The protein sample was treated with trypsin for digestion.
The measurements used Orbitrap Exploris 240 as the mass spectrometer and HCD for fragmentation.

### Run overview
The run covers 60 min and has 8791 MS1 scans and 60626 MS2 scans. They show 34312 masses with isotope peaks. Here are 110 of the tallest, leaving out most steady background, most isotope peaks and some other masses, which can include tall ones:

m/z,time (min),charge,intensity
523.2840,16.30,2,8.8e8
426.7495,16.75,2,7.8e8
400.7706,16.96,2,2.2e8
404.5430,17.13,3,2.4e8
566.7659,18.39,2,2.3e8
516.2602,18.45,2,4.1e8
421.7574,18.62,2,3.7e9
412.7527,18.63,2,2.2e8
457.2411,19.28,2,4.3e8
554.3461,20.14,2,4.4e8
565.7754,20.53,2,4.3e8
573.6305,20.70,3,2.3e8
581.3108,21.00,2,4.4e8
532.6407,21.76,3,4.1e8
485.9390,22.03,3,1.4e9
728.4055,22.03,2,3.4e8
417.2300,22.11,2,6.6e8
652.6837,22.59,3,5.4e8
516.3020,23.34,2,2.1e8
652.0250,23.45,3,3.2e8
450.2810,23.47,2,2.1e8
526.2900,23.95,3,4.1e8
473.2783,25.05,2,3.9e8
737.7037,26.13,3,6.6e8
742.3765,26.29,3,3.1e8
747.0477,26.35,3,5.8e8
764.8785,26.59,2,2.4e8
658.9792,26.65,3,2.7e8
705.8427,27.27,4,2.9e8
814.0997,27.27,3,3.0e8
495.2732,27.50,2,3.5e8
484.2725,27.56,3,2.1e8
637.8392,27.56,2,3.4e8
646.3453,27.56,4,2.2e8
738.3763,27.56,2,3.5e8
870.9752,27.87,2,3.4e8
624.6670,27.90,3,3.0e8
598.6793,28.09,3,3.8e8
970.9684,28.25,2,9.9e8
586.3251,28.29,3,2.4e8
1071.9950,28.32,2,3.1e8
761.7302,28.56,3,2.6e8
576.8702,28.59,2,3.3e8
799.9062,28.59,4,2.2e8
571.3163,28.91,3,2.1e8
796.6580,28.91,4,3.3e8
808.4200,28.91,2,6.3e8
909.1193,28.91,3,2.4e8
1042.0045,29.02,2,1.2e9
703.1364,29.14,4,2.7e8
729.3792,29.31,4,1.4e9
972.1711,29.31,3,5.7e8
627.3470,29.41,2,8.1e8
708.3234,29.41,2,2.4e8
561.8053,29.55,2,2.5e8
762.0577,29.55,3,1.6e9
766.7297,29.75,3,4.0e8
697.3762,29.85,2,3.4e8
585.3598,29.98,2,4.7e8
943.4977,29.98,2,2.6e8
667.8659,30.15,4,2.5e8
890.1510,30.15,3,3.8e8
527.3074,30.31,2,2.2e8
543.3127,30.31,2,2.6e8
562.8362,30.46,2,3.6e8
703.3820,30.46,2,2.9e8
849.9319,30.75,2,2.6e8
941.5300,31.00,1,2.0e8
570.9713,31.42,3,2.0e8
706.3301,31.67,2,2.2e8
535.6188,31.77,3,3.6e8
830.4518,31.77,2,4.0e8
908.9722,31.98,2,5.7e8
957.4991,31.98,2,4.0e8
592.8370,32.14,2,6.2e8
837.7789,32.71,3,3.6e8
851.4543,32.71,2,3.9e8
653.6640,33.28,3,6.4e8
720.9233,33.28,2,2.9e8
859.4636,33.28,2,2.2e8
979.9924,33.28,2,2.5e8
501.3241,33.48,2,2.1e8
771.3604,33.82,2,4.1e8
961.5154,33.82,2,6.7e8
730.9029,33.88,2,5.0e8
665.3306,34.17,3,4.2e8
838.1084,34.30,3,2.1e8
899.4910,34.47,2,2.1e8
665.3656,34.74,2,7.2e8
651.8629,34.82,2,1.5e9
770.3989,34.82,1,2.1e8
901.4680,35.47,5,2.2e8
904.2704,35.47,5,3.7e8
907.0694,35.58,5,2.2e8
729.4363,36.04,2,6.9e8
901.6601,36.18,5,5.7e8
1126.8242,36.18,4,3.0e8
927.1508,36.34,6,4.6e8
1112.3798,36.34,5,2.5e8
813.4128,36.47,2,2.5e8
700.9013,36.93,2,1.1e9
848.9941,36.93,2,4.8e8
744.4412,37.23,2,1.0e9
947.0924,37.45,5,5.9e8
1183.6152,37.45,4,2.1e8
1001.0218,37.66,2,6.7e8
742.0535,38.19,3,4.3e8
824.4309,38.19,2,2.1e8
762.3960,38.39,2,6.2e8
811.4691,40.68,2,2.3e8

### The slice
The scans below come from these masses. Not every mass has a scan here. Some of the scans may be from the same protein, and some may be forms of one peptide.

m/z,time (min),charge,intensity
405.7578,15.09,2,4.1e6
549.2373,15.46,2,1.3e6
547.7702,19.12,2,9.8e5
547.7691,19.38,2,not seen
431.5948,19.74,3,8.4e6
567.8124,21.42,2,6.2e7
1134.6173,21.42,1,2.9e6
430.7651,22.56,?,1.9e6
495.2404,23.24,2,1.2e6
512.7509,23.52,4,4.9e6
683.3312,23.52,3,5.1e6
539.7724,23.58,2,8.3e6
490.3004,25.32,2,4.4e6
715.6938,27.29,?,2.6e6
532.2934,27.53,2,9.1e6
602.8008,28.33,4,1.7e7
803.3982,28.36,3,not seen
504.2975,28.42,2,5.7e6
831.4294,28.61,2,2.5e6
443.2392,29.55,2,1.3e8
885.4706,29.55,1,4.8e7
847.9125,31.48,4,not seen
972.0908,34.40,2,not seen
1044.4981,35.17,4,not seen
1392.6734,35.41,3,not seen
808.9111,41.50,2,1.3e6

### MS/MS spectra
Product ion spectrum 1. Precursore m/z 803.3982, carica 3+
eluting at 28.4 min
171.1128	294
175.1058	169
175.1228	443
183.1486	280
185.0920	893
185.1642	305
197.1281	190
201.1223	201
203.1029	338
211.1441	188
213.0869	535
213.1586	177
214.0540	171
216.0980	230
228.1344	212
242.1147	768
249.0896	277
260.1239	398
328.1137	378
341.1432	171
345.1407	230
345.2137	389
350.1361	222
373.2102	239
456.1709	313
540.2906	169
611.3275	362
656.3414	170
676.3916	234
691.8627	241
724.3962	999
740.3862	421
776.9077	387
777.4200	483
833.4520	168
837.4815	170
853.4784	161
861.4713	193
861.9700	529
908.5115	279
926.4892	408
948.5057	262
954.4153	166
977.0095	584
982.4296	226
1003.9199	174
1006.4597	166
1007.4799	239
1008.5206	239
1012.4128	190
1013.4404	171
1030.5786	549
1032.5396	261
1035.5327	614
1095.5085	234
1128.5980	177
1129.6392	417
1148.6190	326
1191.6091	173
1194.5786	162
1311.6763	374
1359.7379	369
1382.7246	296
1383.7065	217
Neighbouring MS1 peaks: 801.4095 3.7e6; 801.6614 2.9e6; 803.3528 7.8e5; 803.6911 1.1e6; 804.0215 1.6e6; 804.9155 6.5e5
Best match: DPDQTEGLGLAYLSSHIAHVER
Assignment confidence: 0.99
Fragment matches:
171.11,int(GL)
185.09,a2+
201.12,int(LS)
213.09,b2+
228.13,int(GLG)
328.11,b3+
341.14,int(PDQ)
345.14,int(DQT)
456.17,b4+
540.29,y4+
611.33,y5+
656.34,y11++
691.86,y12++
724.40,y6+
776.91,y14++
833.45,y15++
861.47,y7+
861.97,y16++
926.49,y17++
948.51,y8+
977.01,y18++
1032.54,y19-NH3++
1035.53,y9+
1148.62,y10+
1311.68,y11+
1382.72,y12+

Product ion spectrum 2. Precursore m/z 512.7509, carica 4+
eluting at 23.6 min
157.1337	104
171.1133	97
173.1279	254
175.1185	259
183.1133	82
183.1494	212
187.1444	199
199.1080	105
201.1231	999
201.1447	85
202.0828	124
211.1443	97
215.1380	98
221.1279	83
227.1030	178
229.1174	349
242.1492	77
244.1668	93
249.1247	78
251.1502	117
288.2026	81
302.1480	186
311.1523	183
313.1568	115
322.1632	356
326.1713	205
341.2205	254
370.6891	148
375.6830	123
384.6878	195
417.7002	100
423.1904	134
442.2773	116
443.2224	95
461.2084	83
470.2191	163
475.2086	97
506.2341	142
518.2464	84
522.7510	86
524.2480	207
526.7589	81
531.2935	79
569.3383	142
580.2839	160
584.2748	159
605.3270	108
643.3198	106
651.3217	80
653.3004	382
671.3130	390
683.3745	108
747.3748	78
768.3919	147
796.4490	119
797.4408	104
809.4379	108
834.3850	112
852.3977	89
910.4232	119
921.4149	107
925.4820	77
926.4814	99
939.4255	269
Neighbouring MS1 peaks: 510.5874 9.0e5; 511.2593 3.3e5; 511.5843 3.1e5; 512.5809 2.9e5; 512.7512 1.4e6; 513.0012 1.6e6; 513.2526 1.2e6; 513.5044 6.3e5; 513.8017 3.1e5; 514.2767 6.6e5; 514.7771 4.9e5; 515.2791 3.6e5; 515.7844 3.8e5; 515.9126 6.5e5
Best match: GDIHTFPLDLSNSAHHSLS
Assignment confidence: 0.99
Fragment matches:
183.15,int(PL-CO)
201.12,y2-H2O+
202.08,int(SN)
211.14,int(PL)
221.13,int(TF-CO)
229.12,int(DI)
249.12,int(TF)
251.15,int(IH)
326.17,int(PLD)
375.68,b7-H2O++
384.69,b7++
417.70,y8-H2O++
443.22,y4+
461.21,y9-H2O++
470.22,y9++
506.23,b5-H2O+
518.25,y10-NH3++
524.25,b5+
526.76,y10++
580.28,y5+
584.27,y11++
643.32,a6+
651.32,y6+
653.30,b6-H2O+
671.31,b6+
834.39,y8-H2O+
852.40,y8+
921.41,y9-H2O+
939.43,y9+

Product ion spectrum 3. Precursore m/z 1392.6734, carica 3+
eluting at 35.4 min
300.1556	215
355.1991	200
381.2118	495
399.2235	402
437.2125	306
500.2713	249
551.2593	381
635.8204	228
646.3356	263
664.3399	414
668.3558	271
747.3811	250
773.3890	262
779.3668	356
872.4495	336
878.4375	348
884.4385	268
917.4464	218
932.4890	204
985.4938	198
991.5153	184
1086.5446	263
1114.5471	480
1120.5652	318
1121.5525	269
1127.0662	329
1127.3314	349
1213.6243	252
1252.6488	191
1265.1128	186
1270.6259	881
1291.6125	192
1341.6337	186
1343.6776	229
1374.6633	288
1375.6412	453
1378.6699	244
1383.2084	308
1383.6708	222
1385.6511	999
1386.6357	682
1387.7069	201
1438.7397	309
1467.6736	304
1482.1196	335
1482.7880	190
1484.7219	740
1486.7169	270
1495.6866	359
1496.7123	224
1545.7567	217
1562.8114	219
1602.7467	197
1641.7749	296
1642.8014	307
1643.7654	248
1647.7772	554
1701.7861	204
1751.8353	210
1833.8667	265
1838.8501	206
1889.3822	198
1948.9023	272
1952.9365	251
Best match: TPTVTC(pam)VVVDVGHDFPDVQFNWYVDGVETHTATTEPK with an M+1 precursor
Assignment confidence: 0.50
Other possibilities: TPTVTC(pam)VVVDVGHDFPDVQFN(deam)WYVDGVETHTATTEPK [0.35]
Fragment matches (best match):
300.16,b3+
355.20,y3-H2O+
381.21,b4-H2O+
399.22,b4+
500.27,b5+
635.82,y12++
646.34,y6+
747.38,y7+
773.39,b7+
872.45,b8+
884.44,y8+
917.45,y16++
985.49,y9+
1086.54,b10+
1114.55,y10+
1213.62,y11+
1270.63,y12+
1385.65,y13+
1386.64,parent-NH3+++
1467.67,y14-NH3+
1484.72,y14+
1495.69,y26++
1602.75,y28++
1641.77,b15+
1643.77,y29-NH3++
1647.78,y15+
1701.79,y30++
1833.87,y16+
1952.94,b18+

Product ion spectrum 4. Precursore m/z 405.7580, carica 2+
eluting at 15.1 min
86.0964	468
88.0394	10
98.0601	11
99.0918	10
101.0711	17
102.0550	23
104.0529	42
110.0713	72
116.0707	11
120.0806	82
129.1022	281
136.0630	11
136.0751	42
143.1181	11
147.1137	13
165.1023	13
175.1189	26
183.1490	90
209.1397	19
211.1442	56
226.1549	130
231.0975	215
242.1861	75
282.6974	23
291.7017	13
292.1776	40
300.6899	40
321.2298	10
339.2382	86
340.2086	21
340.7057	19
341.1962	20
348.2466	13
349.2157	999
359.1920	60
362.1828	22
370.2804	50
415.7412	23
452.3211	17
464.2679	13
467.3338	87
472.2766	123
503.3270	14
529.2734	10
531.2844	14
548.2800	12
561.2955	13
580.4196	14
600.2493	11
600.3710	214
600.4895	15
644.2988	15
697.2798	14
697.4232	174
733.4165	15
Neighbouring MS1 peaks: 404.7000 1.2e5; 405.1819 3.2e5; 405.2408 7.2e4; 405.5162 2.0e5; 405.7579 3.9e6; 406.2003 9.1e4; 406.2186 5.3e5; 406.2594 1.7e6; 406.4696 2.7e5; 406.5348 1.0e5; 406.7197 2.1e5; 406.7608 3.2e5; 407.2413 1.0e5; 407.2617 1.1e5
Best match: LPIKPDK
Assignment confidence: 0.35
Fragment matches:
86.10,immonium L/I
88.04,immonium D
129.10,y1-H2O+
147.11,y1+
183.15,a2+
211.14,b2+
226.15,int(KP)
242.19,int(IK)
292.18,y5-NH3++
300.69,y5++
339.24,int(PIK)
340.21,y6-H2O++
340.71,y6-NH3++
349.22,y6++
359.19,y3+
452.32,b4+
600.37,y5+
697.42,y6+

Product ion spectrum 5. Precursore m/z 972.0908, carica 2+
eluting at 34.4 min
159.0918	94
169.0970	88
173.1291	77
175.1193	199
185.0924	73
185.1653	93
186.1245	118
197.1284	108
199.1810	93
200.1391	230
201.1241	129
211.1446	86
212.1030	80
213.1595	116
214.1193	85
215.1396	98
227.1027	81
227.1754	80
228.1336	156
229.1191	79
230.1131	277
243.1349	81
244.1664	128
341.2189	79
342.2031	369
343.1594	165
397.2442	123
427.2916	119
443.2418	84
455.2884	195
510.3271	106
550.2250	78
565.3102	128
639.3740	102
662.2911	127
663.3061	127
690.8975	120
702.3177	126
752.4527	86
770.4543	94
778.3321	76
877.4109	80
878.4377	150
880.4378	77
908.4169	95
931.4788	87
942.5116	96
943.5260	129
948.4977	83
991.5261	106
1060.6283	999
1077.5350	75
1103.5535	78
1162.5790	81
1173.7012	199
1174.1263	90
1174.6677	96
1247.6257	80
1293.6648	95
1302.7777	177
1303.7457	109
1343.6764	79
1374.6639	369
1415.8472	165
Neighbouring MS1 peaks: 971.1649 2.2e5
Best match: ITISLLEIPLAATHPVVR
Assignment confidence: 0.90
Fragment matches:
175.12,y1+
197.13,b2-H2O+
215.14,b2+
397.24,b4-H2O+
427.29,int(ISLL)
510.33,b5-H2O+
752.45,b7-H2O+
770.45,b7+
1060.63,y10+
1173.70,y11+
1302.78,y12+
1415.85,y13+

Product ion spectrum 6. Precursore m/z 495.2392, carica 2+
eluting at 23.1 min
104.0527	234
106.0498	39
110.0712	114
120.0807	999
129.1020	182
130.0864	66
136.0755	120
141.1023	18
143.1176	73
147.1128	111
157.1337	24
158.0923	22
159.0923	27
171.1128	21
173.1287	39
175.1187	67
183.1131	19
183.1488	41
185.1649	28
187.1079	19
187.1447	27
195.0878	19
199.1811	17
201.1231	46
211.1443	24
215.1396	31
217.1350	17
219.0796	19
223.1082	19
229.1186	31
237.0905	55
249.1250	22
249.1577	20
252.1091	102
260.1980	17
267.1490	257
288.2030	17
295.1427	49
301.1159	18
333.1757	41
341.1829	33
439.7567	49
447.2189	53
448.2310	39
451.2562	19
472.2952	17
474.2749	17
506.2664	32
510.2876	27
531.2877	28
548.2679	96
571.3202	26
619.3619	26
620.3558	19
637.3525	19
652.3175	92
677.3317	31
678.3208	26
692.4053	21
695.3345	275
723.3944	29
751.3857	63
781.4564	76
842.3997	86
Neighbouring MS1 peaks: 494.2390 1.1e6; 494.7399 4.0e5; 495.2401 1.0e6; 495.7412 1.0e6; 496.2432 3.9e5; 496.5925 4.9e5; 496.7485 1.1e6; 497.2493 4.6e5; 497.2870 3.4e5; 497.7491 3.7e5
Best match: FFFTNGEK
Assignment confidence: 0.99
Fragment matches:
120.08,immonium F
129.10,y1-H2O+
130.09,y1-NH3+
147.11,y1+
249.13,int(FT)
267.15,a2+
295.14,b2+
301.12,int(NGE)
333.18,y3+
447.22,y4+
548.27,y5+
677.33,y6-H2O+
695.33,y6+
842.40,y7+

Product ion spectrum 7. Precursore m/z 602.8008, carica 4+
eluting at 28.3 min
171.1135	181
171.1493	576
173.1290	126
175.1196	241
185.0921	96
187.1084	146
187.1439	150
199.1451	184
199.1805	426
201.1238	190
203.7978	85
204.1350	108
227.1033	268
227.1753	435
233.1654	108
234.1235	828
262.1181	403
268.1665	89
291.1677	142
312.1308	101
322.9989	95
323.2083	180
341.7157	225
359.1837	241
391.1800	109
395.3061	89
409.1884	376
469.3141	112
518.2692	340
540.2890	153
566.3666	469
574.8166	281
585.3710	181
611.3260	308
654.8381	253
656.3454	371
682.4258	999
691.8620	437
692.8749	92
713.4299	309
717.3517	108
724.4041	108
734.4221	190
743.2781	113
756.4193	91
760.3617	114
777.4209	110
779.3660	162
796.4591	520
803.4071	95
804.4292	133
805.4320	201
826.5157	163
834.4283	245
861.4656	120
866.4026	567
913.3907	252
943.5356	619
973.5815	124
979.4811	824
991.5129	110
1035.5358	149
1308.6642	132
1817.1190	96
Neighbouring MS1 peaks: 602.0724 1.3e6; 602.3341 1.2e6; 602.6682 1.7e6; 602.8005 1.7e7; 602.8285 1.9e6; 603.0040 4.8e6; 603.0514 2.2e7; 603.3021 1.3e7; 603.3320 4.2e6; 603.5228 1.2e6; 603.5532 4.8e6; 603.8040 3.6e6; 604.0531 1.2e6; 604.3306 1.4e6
The same neutral mass as scan 1, at another charge and at about the same time. Recurring here: that scan's y4+, y5+, y6+, y7+, y9+, y11++ and y12++.
Best match: DPDQTEGLGLAYLSSHIAHVER
Assignment confidence: 0.99
Fragment matches:
175.12,y1+
185.09,a2+
518.27,y9++
540.29,y4+
574.82,y10++
611.33,y5+
656.35,y11++
691.86,y12++
724.40,y6+
743.28,b7+
861.47,y7+
913.39,b9+
1035.54,y9+
Probably mixed in: NFFNPPIISR/2 at m/z 602.83, with b2+ 262.12, b3+ 409.19, y5+ 585.37, y6+ 682.43, y8+ 943.54

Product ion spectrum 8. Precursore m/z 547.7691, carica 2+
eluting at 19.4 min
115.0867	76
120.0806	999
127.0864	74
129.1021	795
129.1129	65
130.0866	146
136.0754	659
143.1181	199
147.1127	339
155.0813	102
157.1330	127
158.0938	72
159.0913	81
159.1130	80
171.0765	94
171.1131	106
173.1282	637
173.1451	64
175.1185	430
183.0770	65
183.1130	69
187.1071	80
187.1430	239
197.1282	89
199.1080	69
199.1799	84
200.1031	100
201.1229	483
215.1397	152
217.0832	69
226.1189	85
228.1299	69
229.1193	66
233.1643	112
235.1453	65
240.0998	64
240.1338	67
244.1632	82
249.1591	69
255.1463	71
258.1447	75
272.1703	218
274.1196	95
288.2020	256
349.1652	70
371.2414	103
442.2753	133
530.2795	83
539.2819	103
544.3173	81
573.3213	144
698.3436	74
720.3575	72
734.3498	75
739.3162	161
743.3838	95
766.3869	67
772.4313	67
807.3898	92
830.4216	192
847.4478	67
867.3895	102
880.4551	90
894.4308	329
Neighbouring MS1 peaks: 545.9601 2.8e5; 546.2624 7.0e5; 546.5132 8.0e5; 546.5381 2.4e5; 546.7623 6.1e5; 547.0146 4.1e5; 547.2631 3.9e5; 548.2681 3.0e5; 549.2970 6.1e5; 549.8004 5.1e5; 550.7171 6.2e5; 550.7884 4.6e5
Best match: SLSSM(ox)MAVPR
Assignment confidence: 0.98
Fragment matches:
129.11,immonium R
158.09,y1-NH3+
173.13,a2+
175.12,y1+
183.11,b2-H2O+
201.12,b2+
255.15,y2-NH3+
272.17,y2+
371.24,y3+
442.28,y4+
573.32,y5+
720.36,y6+
807.39,y7+
830.42,y8-CH4SO+
894.43,y8+

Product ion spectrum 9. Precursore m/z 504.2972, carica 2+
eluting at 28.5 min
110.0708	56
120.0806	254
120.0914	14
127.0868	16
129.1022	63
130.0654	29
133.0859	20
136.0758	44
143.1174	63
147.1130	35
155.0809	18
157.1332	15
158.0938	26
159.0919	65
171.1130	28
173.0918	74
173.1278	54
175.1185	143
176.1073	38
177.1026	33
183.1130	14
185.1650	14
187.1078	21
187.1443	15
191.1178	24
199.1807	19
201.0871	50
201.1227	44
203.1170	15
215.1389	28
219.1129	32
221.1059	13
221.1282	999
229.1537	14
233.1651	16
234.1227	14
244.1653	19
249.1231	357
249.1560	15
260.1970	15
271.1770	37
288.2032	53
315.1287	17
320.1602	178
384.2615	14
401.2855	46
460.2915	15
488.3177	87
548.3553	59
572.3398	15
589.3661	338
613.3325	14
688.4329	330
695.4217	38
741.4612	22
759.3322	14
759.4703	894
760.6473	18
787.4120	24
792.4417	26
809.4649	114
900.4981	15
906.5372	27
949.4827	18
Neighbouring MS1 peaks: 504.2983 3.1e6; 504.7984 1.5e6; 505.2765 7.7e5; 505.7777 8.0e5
Best match: TFAVTSLLR
Assignment confidence: 0.99
Fragment matches:
120.08,immonium F
143.12,int(AV-CO)
158.09,y1-NH3+
171.11,int(AV)
173.13,int(VT-CO)
175.12,y1+
183.11,int(VT-H2O)
191.12,int(FA-CO)
201.12,int(VT)
219.11,int(FA)
221.13,a2+
249.12,b2+
271.18,y2-NH3+
288.20,y2+
320.16,b3+
384.26,y3-NH3+
401.29,y3+
488.32,y4+
572.34,y5-NH3+
589.37,y5+
688.43,y6+
741.46,y7-H2O+
759.47,y7+
906.54,y8+

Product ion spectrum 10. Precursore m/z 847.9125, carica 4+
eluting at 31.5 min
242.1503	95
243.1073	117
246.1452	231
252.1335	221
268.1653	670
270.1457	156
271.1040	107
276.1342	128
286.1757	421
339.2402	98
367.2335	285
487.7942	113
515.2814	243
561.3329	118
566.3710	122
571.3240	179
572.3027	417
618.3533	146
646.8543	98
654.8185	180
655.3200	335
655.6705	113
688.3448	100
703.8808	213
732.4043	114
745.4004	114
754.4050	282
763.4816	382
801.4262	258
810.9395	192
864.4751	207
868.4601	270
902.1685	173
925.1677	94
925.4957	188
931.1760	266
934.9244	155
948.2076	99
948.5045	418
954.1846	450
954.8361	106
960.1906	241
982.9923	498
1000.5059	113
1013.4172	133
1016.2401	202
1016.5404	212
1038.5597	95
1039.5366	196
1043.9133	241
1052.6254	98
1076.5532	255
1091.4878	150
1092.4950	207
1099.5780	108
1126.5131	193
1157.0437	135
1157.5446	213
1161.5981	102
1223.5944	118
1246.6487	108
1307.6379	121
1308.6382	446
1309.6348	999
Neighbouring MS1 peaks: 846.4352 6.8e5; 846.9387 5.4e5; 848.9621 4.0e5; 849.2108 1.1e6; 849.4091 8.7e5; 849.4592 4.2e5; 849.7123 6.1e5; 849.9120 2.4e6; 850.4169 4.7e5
Best match: FRAP(ox)EALFQPSFLGMESSGIHETTFNSIMK
Assignment confidence: 0.35
Fragment matches:
688.34,b6+
801.43,b7+
934.92,y17++
948.50,b8+
1076.55,b9+
1157.04,y21++
1157.54,y21++ isotope

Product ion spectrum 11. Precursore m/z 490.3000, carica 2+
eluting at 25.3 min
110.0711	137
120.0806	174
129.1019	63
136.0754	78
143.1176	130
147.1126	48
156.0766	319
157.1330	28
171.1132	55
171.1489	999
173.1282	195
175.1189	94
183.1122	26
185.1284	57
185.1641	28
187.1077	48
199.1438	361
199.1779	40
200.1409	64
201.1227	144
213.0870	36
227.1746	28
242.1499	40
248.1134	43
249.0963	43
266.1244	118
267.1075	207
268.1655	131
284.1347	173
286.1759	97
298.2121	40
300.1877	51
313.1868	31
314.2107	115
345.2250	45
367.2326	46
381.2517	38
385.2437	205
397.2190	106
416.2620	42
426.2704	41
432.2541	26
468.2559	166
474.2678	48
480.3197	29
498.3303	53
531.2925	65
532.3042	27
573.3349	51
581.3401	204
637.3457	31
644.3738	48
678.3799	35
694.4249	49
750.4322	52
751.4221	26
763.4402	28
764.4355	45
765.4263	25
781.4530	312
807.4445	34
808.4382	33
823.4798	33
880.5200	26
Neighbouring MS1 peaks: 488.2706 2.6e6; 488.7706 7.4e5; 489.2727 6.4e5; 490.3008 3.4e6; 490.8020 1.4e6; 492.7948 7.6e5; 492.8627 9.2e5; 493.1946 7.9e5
Best match: VVSILAIQH
Assignment confidence: 0.99
Fragment matches:
110.07,immonium H
156.08,y1+
157.13,int(LA-CO)
171.15,a2+
173.13,int(SI-CO)
183.11,int(SI-H2O)
185.13,int(LA)
187.11,int(VS)
199.14,b2+
201.12,int(SI)
227.17,int(IL)
242.15,int(IQ)
266.12,y2-H2O+
267.11,y2-NH3+
268.17,b3-H2O+
284.13,y2+
286.18,b3+
298.21,int(ILA)
313.19,int(AIQ)
381.25,b4-H2O+
385.24,int(SILA)
397.22,y3+
426.27,int(LAIQ)
432.25,y8-NH3++
468.26,y4+
581.34,y5+
694.42,y6+
763.44,y7-H2O+
764.44,y7-NH3+
781.45,y7+
880.52,y8+

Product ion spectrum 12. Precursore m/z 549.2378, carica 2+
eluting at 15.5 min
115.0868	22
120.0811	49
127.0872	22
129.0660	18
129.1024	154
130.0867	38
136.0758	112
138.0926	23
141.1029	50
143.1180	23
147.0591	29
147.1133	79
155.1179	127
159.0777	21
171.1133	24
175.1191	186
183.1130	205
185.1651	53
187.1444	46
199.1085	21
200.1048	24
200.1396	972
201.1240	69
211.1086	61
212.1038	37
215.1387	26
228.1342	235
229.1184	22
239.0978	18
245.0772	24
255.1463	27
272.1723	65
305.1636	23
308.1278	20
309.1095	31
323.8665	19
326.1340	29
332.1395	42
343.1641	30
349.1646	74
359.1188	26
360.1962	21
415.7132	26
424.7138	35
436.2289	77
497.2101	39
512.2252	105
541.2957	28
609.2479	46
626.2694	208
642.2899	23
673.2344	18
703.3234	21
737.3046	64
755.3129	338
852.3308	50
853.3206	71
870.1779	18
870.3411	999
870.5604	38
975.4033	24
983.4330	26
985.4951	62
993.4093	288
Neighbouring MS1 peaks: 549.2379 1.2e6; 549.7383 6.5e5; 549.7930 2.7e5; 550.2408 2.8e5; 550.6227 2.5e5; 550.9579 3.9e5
Best match: NLDENYC(pam)R
Assignment confidence: 0.99
Fragment matches:
136.08,immonium Y
175.12,y1+
200.14,a2+
201.12,int(LD-CO)
211.11,b2-NH3+
228.13,b2+
229.12,int(LD)
245.08,int(DE)
326.13,b3-NH3+
332.14,y2-NH3+
343.16,b3+
349.16,y2+
359.12,int(DEN)
512.23,y3+
609.25,y4-NH3+
626.27,y4+
737.30,y5-H2O+
755.31,y5+
852.33,y6-H2O+
853.32,y6-NH3+
870.34,y6+
983.43,y7+

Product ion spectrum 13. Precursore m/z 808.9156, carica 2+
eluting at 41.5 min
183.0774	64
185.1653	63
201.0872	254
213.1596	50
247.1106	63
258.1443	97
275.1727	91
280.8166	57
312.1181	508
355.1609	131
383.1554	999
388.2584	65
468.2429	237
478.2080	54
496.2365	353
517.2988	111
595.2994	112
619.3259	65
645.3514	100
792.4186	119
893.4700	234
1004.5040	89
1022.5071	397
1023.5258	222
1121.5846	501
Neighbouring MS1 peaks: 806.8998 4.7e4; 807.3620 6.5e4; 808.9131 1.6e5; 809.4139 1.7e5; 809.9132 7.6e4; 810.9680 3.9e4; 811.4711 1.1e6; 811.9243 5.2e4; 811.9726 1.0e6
Best match: (pyro)-QAEAIVETFQELQK
Assignment confidence: 0.90
Fragment matches:
183.08,b2+
185.17,int(IV-CO)
201.09,int(AE)
213.16,int(IV)
258.14,y2-NH3+
275.17,y2+
312.12,b3+
355.16,a4+
383.16,b4+
388.26,y3+
468.24,a5+
496.24,b5+
517.30,y4+
595.30,b6+
645.35,y5+
792.42,y6+
893.47,y7+
1004.50,y8-H2O+
1022.51,y8+
1121.58,y9+

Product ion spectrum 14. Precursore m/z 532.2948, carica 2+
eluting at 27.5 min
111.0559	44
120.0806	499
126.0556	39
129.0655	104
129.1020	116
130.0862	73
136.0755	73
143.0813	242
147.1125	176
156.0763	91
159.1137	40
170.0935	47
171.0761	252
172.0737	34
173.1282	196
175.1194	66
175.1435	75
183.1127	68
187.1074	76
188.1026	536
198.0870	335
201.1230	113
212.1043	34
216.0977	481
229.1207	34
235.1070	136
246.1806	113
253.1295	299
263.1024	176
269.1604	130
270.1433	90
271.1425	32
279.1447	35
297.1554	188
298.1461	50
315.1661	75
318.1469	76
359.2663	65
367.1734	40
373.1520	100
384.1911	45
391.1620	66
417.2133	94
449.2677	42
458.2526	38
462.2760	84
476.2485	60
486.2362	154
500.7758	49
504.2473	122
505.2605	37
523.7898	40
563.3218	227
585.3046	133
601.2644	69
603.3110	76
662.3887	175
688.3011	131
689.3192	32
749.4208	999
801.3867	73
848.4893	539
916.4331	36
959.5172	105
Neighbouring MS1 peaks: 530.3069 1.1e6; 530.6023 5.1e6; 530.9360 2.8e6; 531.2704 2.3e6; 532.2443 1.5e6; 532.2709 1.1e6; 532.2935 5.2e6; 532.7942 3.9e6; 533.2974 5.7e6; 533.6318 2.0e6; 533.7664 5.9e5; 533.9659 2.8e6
Best match: NTVSVTCLVK
Assignment confidence: 0.99
Fragment matches:
129.10,y1-H2O+
130.09,y1-NH3+
147.11,y1+
159.11,int(VS-CO)
173.13,int(TV-CO)
183.11,int(TV-H2O)
187.11,int(VS)
188.10,a2+
198.09,b2-H2O+
201.12,int(TV)
216.10,b2+
246.18,y2+
297.16,b3-H2O+
315.17,b3+
318.15,int(TCL)
359.27,y3+
384.19,b4-H2O+
391.16,int(SVTC)
417.21,int(VTCL)
462.28,y4+
563.32,y5+
662.39,y6+
688.30,b7-NH3+
749.42,y7+
801.39,b8-NH3+
848.49,y8+

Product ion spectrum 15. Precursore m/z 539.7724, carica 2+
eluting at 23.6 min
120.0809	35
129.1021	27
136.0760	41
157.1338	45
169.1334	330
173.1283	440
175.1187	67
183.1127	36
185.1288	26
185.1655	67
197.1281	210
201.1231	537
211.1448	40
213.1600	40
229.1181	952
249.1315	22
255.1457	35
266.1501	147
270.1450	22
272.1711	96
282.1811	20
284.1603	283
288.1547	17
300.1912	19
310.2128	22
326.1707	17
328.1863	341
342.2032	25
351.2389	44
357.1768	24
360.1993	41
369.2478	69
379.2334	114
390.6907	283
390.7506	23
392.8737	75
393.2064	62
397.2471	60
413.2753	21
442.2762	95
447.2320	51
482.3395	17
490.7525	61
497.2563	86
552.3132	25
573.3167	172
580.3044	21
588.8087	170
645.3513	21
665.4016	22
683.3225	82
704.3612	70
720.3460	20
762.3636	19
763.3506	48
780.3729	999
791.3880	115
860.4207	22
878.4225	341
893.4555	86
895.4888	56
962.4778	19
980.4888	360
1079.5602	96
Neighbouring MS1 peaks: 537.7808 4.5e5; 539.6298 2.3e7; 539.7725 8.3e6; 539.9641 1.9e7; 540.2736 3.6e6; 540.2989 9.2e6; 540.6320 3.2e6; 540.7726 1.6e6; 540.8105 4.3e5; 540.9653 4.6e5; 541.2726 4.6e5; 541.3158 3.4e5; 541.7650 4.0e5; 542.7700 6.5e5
Compared with scan 8, the neutral mass is about 15.99 Da lighter. Recurring here: that scan's b2+, y1+, y2+, y4+ and y5+. Shifted by that mass: that scan's y6+ to 704.36, y7+ to 791.39, y8+ to 878.42.
Best match: SLSSMMAVPR
Assignment confidence: 0.99
Fragment matches:
173.13,a2+
175.12,y1+
183.11,b2-H2O+
201.12,b2+
255.15,y2-NH3+
270.15,b3-H2O+
272.17,y2+
288.15,b3+
357.18,b4-H2O+
442.28,y4+
573.32,y5+
704.36,y6+
791.39,y7+
878.42,y8+

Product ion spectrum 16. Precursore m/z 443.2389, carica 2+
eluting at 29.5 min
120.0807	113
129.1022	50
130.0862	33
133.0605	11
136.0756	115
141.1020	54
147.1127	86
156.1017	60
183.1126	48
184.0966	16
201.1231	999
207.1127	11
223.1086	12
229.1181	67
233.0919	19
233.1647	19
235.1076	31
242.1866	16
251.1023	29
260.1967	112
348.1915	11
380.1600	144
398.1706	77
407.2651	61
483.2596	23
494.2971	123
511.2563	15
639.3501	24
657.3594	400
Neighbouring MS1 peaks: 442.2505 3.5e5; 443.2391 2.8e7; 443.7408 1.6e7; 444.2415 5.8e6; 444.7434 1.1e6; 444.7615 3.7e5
Best match: DIYSFLK
Assignment confidence: 0.99
Fragment matches:
120.08,immonium F
129.10,y1-H2O+
130.09,y1-NH3+
136.08,immonium Y
147.11,y1+
201.12,a2+
207.11,int(SF-CO)
223.11,int(YS-CO)
229.12,b2+
233.09,int(YS-H2O)
235.11,int(SF)
242.19,y2-H2O+
251.10,int(YS)
260.20,y2+
348.19,int(SFL)
380.16,int(YSF-H2O)
398.17,int(YSF)
407.27,y3+
494.30,y4+
511.26,int(IYSF)
639.35,y5-H2O+
657.36,y5+

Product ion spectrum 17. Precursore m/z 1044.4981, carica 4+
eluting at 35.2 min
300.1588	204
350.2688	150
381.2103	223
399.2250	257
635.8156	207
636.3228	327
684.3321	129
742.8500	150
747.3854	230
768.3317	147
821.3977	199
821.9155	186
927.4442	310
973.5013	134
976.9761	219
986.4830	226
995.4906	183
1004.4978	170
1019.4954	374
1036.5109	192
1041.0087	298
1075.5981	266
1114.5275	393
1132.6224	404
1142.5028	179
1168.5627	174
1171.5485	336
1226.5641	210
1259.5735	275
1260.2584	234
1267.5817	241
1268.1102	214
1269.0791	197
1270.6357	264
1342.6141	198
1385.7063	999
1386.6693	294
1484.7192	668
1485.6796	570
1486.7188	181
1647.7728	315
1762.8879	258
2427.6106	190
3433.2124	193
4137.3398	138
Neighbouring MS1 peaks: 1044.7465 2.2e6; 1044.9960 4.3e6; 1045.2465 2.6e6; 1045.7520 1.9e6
Best match: TPTVTC(pam)VVVDVGHDFPDVQFNWYVDGVETHTATTEPK
Assignment confidence: 0.90
Fragment matches:
300.16,b3+
381.21,b4-H2O+
399.23,b4+
635.82,y12++
684.33,y13-H2O++
747.39,y7+
821.40,b15++
927.44,b17++
976.98,b18++
1041.01,b19++
1114.53,y10+
1171.55,b21++
1259.57,y33+++
1267.58,y22++
1270.64,y12+
1386.67,b24-H2O++
1484.72,y14+
1647.77,y15+

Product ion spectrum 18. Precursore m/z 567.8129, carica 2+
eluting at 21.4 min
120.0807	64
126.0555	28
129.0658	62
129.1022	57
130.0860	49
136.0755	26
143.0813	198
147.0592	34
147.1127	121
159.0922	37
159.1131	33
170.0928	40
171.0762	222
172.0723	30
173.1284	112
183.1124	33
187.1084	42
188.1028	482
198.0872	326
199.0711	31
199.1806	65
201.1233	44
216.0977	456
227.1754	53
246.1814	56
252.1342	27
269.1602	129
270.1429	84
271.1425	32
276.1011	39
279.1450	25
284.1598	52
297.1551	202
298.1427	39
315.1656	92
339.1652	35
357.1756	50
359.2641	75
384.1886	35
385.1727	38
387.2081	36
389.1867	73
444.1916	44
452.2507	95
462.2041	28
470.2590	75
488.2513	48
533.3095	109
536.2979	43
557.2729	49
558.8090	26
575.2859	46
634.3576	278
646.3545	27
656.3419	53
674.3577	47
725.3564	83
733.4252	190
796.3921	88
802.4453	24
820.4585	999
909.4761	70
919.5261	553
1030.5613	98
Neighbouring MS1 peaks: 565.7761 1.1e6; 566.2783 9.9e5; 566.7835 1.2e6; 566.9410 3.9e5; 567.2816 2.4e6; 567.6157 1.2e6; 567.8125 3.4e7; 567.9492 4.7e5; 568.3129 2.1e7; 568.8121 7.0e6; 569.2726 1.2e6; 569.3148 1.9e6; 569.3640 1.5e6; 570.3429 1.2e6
Compared with scan 14, the neutral mass is about 71.04 Da heavier. The peaks in common include that scan's b2+, b3+, y1+, y2+ and y3+. Moved by the same mass: scan 14's y4+ to 533.31, y5+ to 634.36, y6+ to 733.43, y7+ to 820.46, y8+ to 919.53.
Best match: NTVSVTC(pam)LVK
Assignment confidence: 0.99
Fragment matches:
129.10,y1-H2O+
130.09,y1-NH3+
147.11,y1+
159.11,int(VS-CO)
173.13,int(TV-CO)
183.11,int(TV-H2O)
187.11,int(VS)
188.10,a2+
198.09,b2-H2O+
199.07,b2-NH3+
201.12,int(TV)
216.10,b2+
246.18,y2+
276.10,int(TC(pam))
297.16,b3-H2O+
298.14,b3-NH3+
315.17,b3+
359.26,y3+
384.19,b4-H2O+
385.17,b4-NH3+
387.21,int(C(pam)LV)
389.19,int(TC(pam)L)
462.20,int(SVTC(pam))
488.25,int(VTC(pam)L)
533.31,y4+
558.81,parent-H2O++
634.36,y5+
733.43,y6+
802.45,y7-H2O+
820.46,y7+
919.53,y8+

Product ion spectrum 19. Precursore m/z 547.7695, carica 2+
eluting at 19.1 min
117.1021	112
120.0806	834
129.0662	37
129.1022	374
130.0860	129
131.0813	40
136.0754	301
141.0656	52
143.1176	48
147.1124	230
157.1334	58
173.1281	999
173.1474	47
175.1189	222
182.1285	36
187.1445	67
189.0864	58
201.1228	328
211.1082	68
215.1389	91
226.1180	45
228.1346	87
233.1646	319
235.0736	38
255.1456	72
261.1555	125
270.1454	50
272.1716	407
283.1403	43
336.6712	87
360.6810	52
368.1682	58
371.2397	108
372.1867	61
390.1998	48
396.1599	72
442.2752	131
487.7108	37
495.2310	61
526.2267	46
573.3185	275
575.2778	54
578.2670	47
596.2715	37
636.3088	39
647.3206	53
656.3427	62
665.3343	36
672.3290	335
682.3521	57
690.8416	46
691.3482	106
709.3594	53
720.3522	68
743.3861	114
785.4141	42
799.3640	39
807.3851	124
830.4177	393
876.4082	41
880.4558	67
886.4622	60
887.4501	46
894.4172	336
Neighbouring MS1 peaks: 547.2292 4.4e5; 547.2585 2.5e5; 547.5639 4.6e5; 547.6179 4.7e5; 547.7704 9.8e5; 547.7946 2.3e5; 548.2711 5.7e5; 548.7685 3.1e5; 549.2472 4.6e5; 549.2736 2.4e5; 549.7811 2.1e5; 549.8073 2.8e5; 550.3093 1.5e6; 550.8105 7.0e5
Same precursor as scan 8 and at about the same time. The peaks in common include that scan's y1+, y2+, y3+, y4+, y5+, y6+, y7+ and y8+.
Best match: SLSSM(ox)MAVPR
Assignment confidence: 0.98
Fragment matches:
173.13,a2+
175.12,y1+
201.12,b2+
255.15,y2-NH3+
270.15,b3-H2O+
272.17,y2+
360.68,y6++
371.24,y3+
442.28,y4+
573.32,y5+
720.35,y6+
743.39,y7-CH4SO+
807.39,y7+
830.42,y8-CH4SO+
876.41,y8-H2O+
894.42,y8+

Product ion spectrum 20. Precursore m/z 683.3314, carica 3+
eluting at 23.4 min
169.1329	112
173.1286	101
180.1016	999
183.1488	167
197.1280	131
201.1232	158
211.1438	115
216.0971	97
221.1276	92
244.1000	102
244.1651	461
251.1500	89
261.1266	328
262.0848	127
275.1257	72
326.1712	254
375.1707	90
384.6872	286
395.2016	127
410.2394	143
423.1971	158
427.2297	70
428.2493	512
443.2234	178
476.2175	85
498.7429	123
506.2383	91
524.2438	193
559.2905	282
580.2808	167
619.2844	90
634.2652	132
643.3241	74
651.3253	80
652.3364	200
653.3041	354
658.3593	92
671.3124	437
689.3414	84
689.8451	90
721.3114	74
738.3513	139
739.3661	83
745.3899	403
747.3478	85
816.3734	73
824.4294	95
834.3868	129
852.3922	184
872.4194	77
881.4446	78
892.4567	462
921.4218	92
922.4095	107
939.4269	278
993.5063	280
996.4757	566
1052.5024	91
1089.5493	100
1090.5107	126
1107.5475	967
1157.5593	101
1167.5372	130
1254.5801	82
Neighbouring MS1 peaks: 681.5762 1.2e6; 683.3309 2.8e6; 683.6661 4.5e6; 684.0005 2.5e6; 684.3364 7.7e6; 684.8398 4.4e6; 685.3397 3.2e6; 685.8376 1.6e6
The same neutral mass as scan 2, at another charge and at about the same time. Shared peaks include scan 2's b5+, b6+, b7++, y4+, y5+, y6+, y8+ and y9+.
Best match: GDIHTFPLDLSNSAHHSLS
Assignment confidence: 0.99
Fragment matches:
201.12,y2-H2O+
326.17,int(PLD)
384.69,b7++
395.20,a4+
423.20,b4+
443.22,y4+
498.74,b9++
506.24,b5-H2O+
524.24,b5+
580.28,y5+
651.33,y6+
653.30,b6-H2O+
671.31,b6+
689.34,y13++
689.85,y13++ isotope
738.35,y7+
834.39,y8-H2O+
852.39,y8+
881.44,b8+
921.42,y9-H2O+
922.41,y9-NH3+
939.43,y9+
996.48,b9+
1052.50,y10+
1167.54,y11+

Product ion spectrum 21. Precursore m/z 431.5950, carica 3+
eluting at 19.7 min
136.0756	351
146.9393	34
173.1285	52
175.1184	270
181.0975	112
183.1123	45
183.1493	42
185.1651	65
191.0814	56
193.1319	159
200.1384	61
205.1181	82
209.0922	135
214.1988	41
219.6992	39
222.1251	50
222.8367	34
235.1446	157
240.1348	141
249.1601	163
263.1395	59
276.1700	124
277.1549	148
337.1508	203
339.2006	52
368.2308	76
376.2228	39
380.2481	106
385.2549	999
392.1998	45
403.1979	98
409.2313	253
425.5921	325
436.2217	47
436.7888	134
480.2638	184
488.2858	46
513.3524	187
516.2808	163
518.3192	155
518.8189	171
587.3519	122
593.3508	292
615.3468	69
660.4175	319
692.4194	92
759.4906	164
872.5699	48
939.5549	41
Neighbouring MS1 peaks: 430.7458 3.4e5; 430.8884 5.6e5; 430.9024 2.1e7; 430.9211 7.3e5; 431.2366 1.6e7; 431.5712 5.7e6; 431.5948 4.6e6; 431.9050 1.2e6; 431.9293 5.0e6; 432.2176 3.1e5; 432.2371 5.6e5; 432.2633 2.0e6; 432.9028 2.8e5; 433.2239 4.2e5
Best match: EKYLVFKPLR
Assignment confidence: 0.99
Fragment matches:
136.08,immonium Y
175.12,y1+
193.13,y3++
240.13,b2-H2O+
249.16,int(YL-CO)
276.17,int(FK)
277.15,int(YL)
368.23,y3-NH3+
376.22,int(YLV)
380.25,y6++
385.25,y3+
403.20,b3-H2O+
425.59,parent-H2O+++
436.79,y7++
513.35,y4+
516.28,b4-H2O+
518.32,y8++
518.82,y8++ isotope
615.35,b5-H2O+
660.42,y5+
759.49,y6+
872.57,y7+

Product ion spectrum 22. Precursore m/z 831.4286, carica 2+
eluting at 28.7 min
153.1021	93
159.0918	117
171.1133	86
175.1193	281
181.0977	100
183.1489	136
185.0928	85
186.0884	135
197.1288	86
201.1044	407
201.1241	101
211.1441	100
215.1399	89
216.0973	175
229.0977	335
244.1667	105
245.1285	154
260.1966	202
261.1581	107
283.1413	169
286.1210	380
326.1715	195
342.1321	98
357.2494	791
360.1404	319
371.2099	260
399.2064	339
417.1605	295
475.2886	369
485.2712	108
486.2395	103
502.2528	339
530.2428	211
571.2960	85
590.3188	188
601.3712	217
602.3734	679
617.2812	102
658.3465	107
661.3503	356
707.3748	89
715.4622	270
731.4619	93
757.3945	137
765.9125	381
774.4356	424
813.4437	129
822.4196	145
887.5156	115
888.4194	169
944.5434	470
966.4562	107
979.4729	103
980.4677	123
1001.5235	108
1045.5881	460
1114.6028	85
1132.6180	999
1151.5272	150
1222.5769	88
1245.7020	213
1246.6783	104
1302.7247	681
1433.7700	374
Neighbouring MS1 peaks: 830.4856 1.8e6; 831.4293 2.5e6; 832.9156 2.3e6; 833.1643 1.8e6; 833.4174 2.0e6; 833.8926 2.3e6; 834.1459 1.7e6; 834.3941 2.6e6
Best match: MPMGLSTGIIADSQIK
Assignment confidence: 0.90
Fragment matches:
171.11,int(GL)
201.10,a2+
201.12,int(LS)
216.10,int(SQ)
229.10,b2+
260.20,y2+
286.12,int(PMG)
342.13,b3-H2O+
360.14,b3+
399.21,int(PMGL)
417.16,b4+
475.29,y4+
486.24,int(PMGLS)
502.25,a5+
530.24,b5+
590.32,y5+
617.28,b6+
661.35,y6+
757.39,y7-NH3+
765.91,y15++
774.44,y7+
822.42,parent-H2O++
887.52,y8+
888.42,b9+
944.54,y9+
1001.52,b10+
1045.59,y10+
1114.60,y11-H2O+
1132.62,y11+
1245.70,y12+
1302.72,y13+
1433.77,y14+

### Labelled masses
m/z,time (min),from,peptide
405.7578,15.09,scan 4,LPIKPDK (only a guess)
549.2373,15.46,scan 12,NLDENYC(pam)R
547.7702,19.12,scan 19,SLSSM(ox)MAVPR
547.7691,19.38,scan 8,SLSSM(ox)MAVPR
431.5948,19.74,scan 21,EKYLVFKPLR
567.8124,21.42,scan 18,NTVSVTC(pam)LVK
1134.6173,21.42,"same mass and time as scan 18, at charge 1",NTVSVTC(pam)LVK
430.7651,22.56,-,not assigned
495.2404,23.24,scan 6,FFFTNGEK
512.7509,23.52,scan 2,GDIHTFPLDLSNSAHHSLS
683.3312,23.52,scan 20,GDIHTFPLDLSNSAHHSLS
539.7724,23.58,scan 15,SLSSMMAVPR
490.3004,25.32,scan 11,VVSILAIQH
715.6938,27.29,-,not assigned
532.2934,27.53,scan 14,NTVSVTCLVK
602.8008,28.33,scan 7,DPDQTEGLGLAYLSSHIAHVER
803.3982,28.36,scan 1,DPDQTEGLGLAYLSSHIAHVER
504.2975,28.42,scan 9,TFAVTSLLR
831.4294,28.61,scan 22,MPMGLSTGIIADSQIK
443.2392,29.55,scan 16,DIYSFLK
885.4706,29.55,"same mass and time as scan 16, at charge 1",DIYSFLK
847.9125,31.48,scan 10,FRAP(ox)EALFQPSFLGMESSGIHETTFNSIMK (only a guess)
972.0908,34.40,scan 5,ITISLLEIPLAATHPVVR
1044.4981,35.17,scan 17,TPTVTC(pam)VVVDVGHDFPDVQFNWYVDGVETHTATTEPK
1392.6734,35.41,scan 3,TPTVTC(pam)VVVDVGHDFPDVQFNWYVDGVETHTATTEPK with an M+1 precursor (uncertain)
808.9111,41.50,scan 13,(pyro)-QAEAIVETFQELQK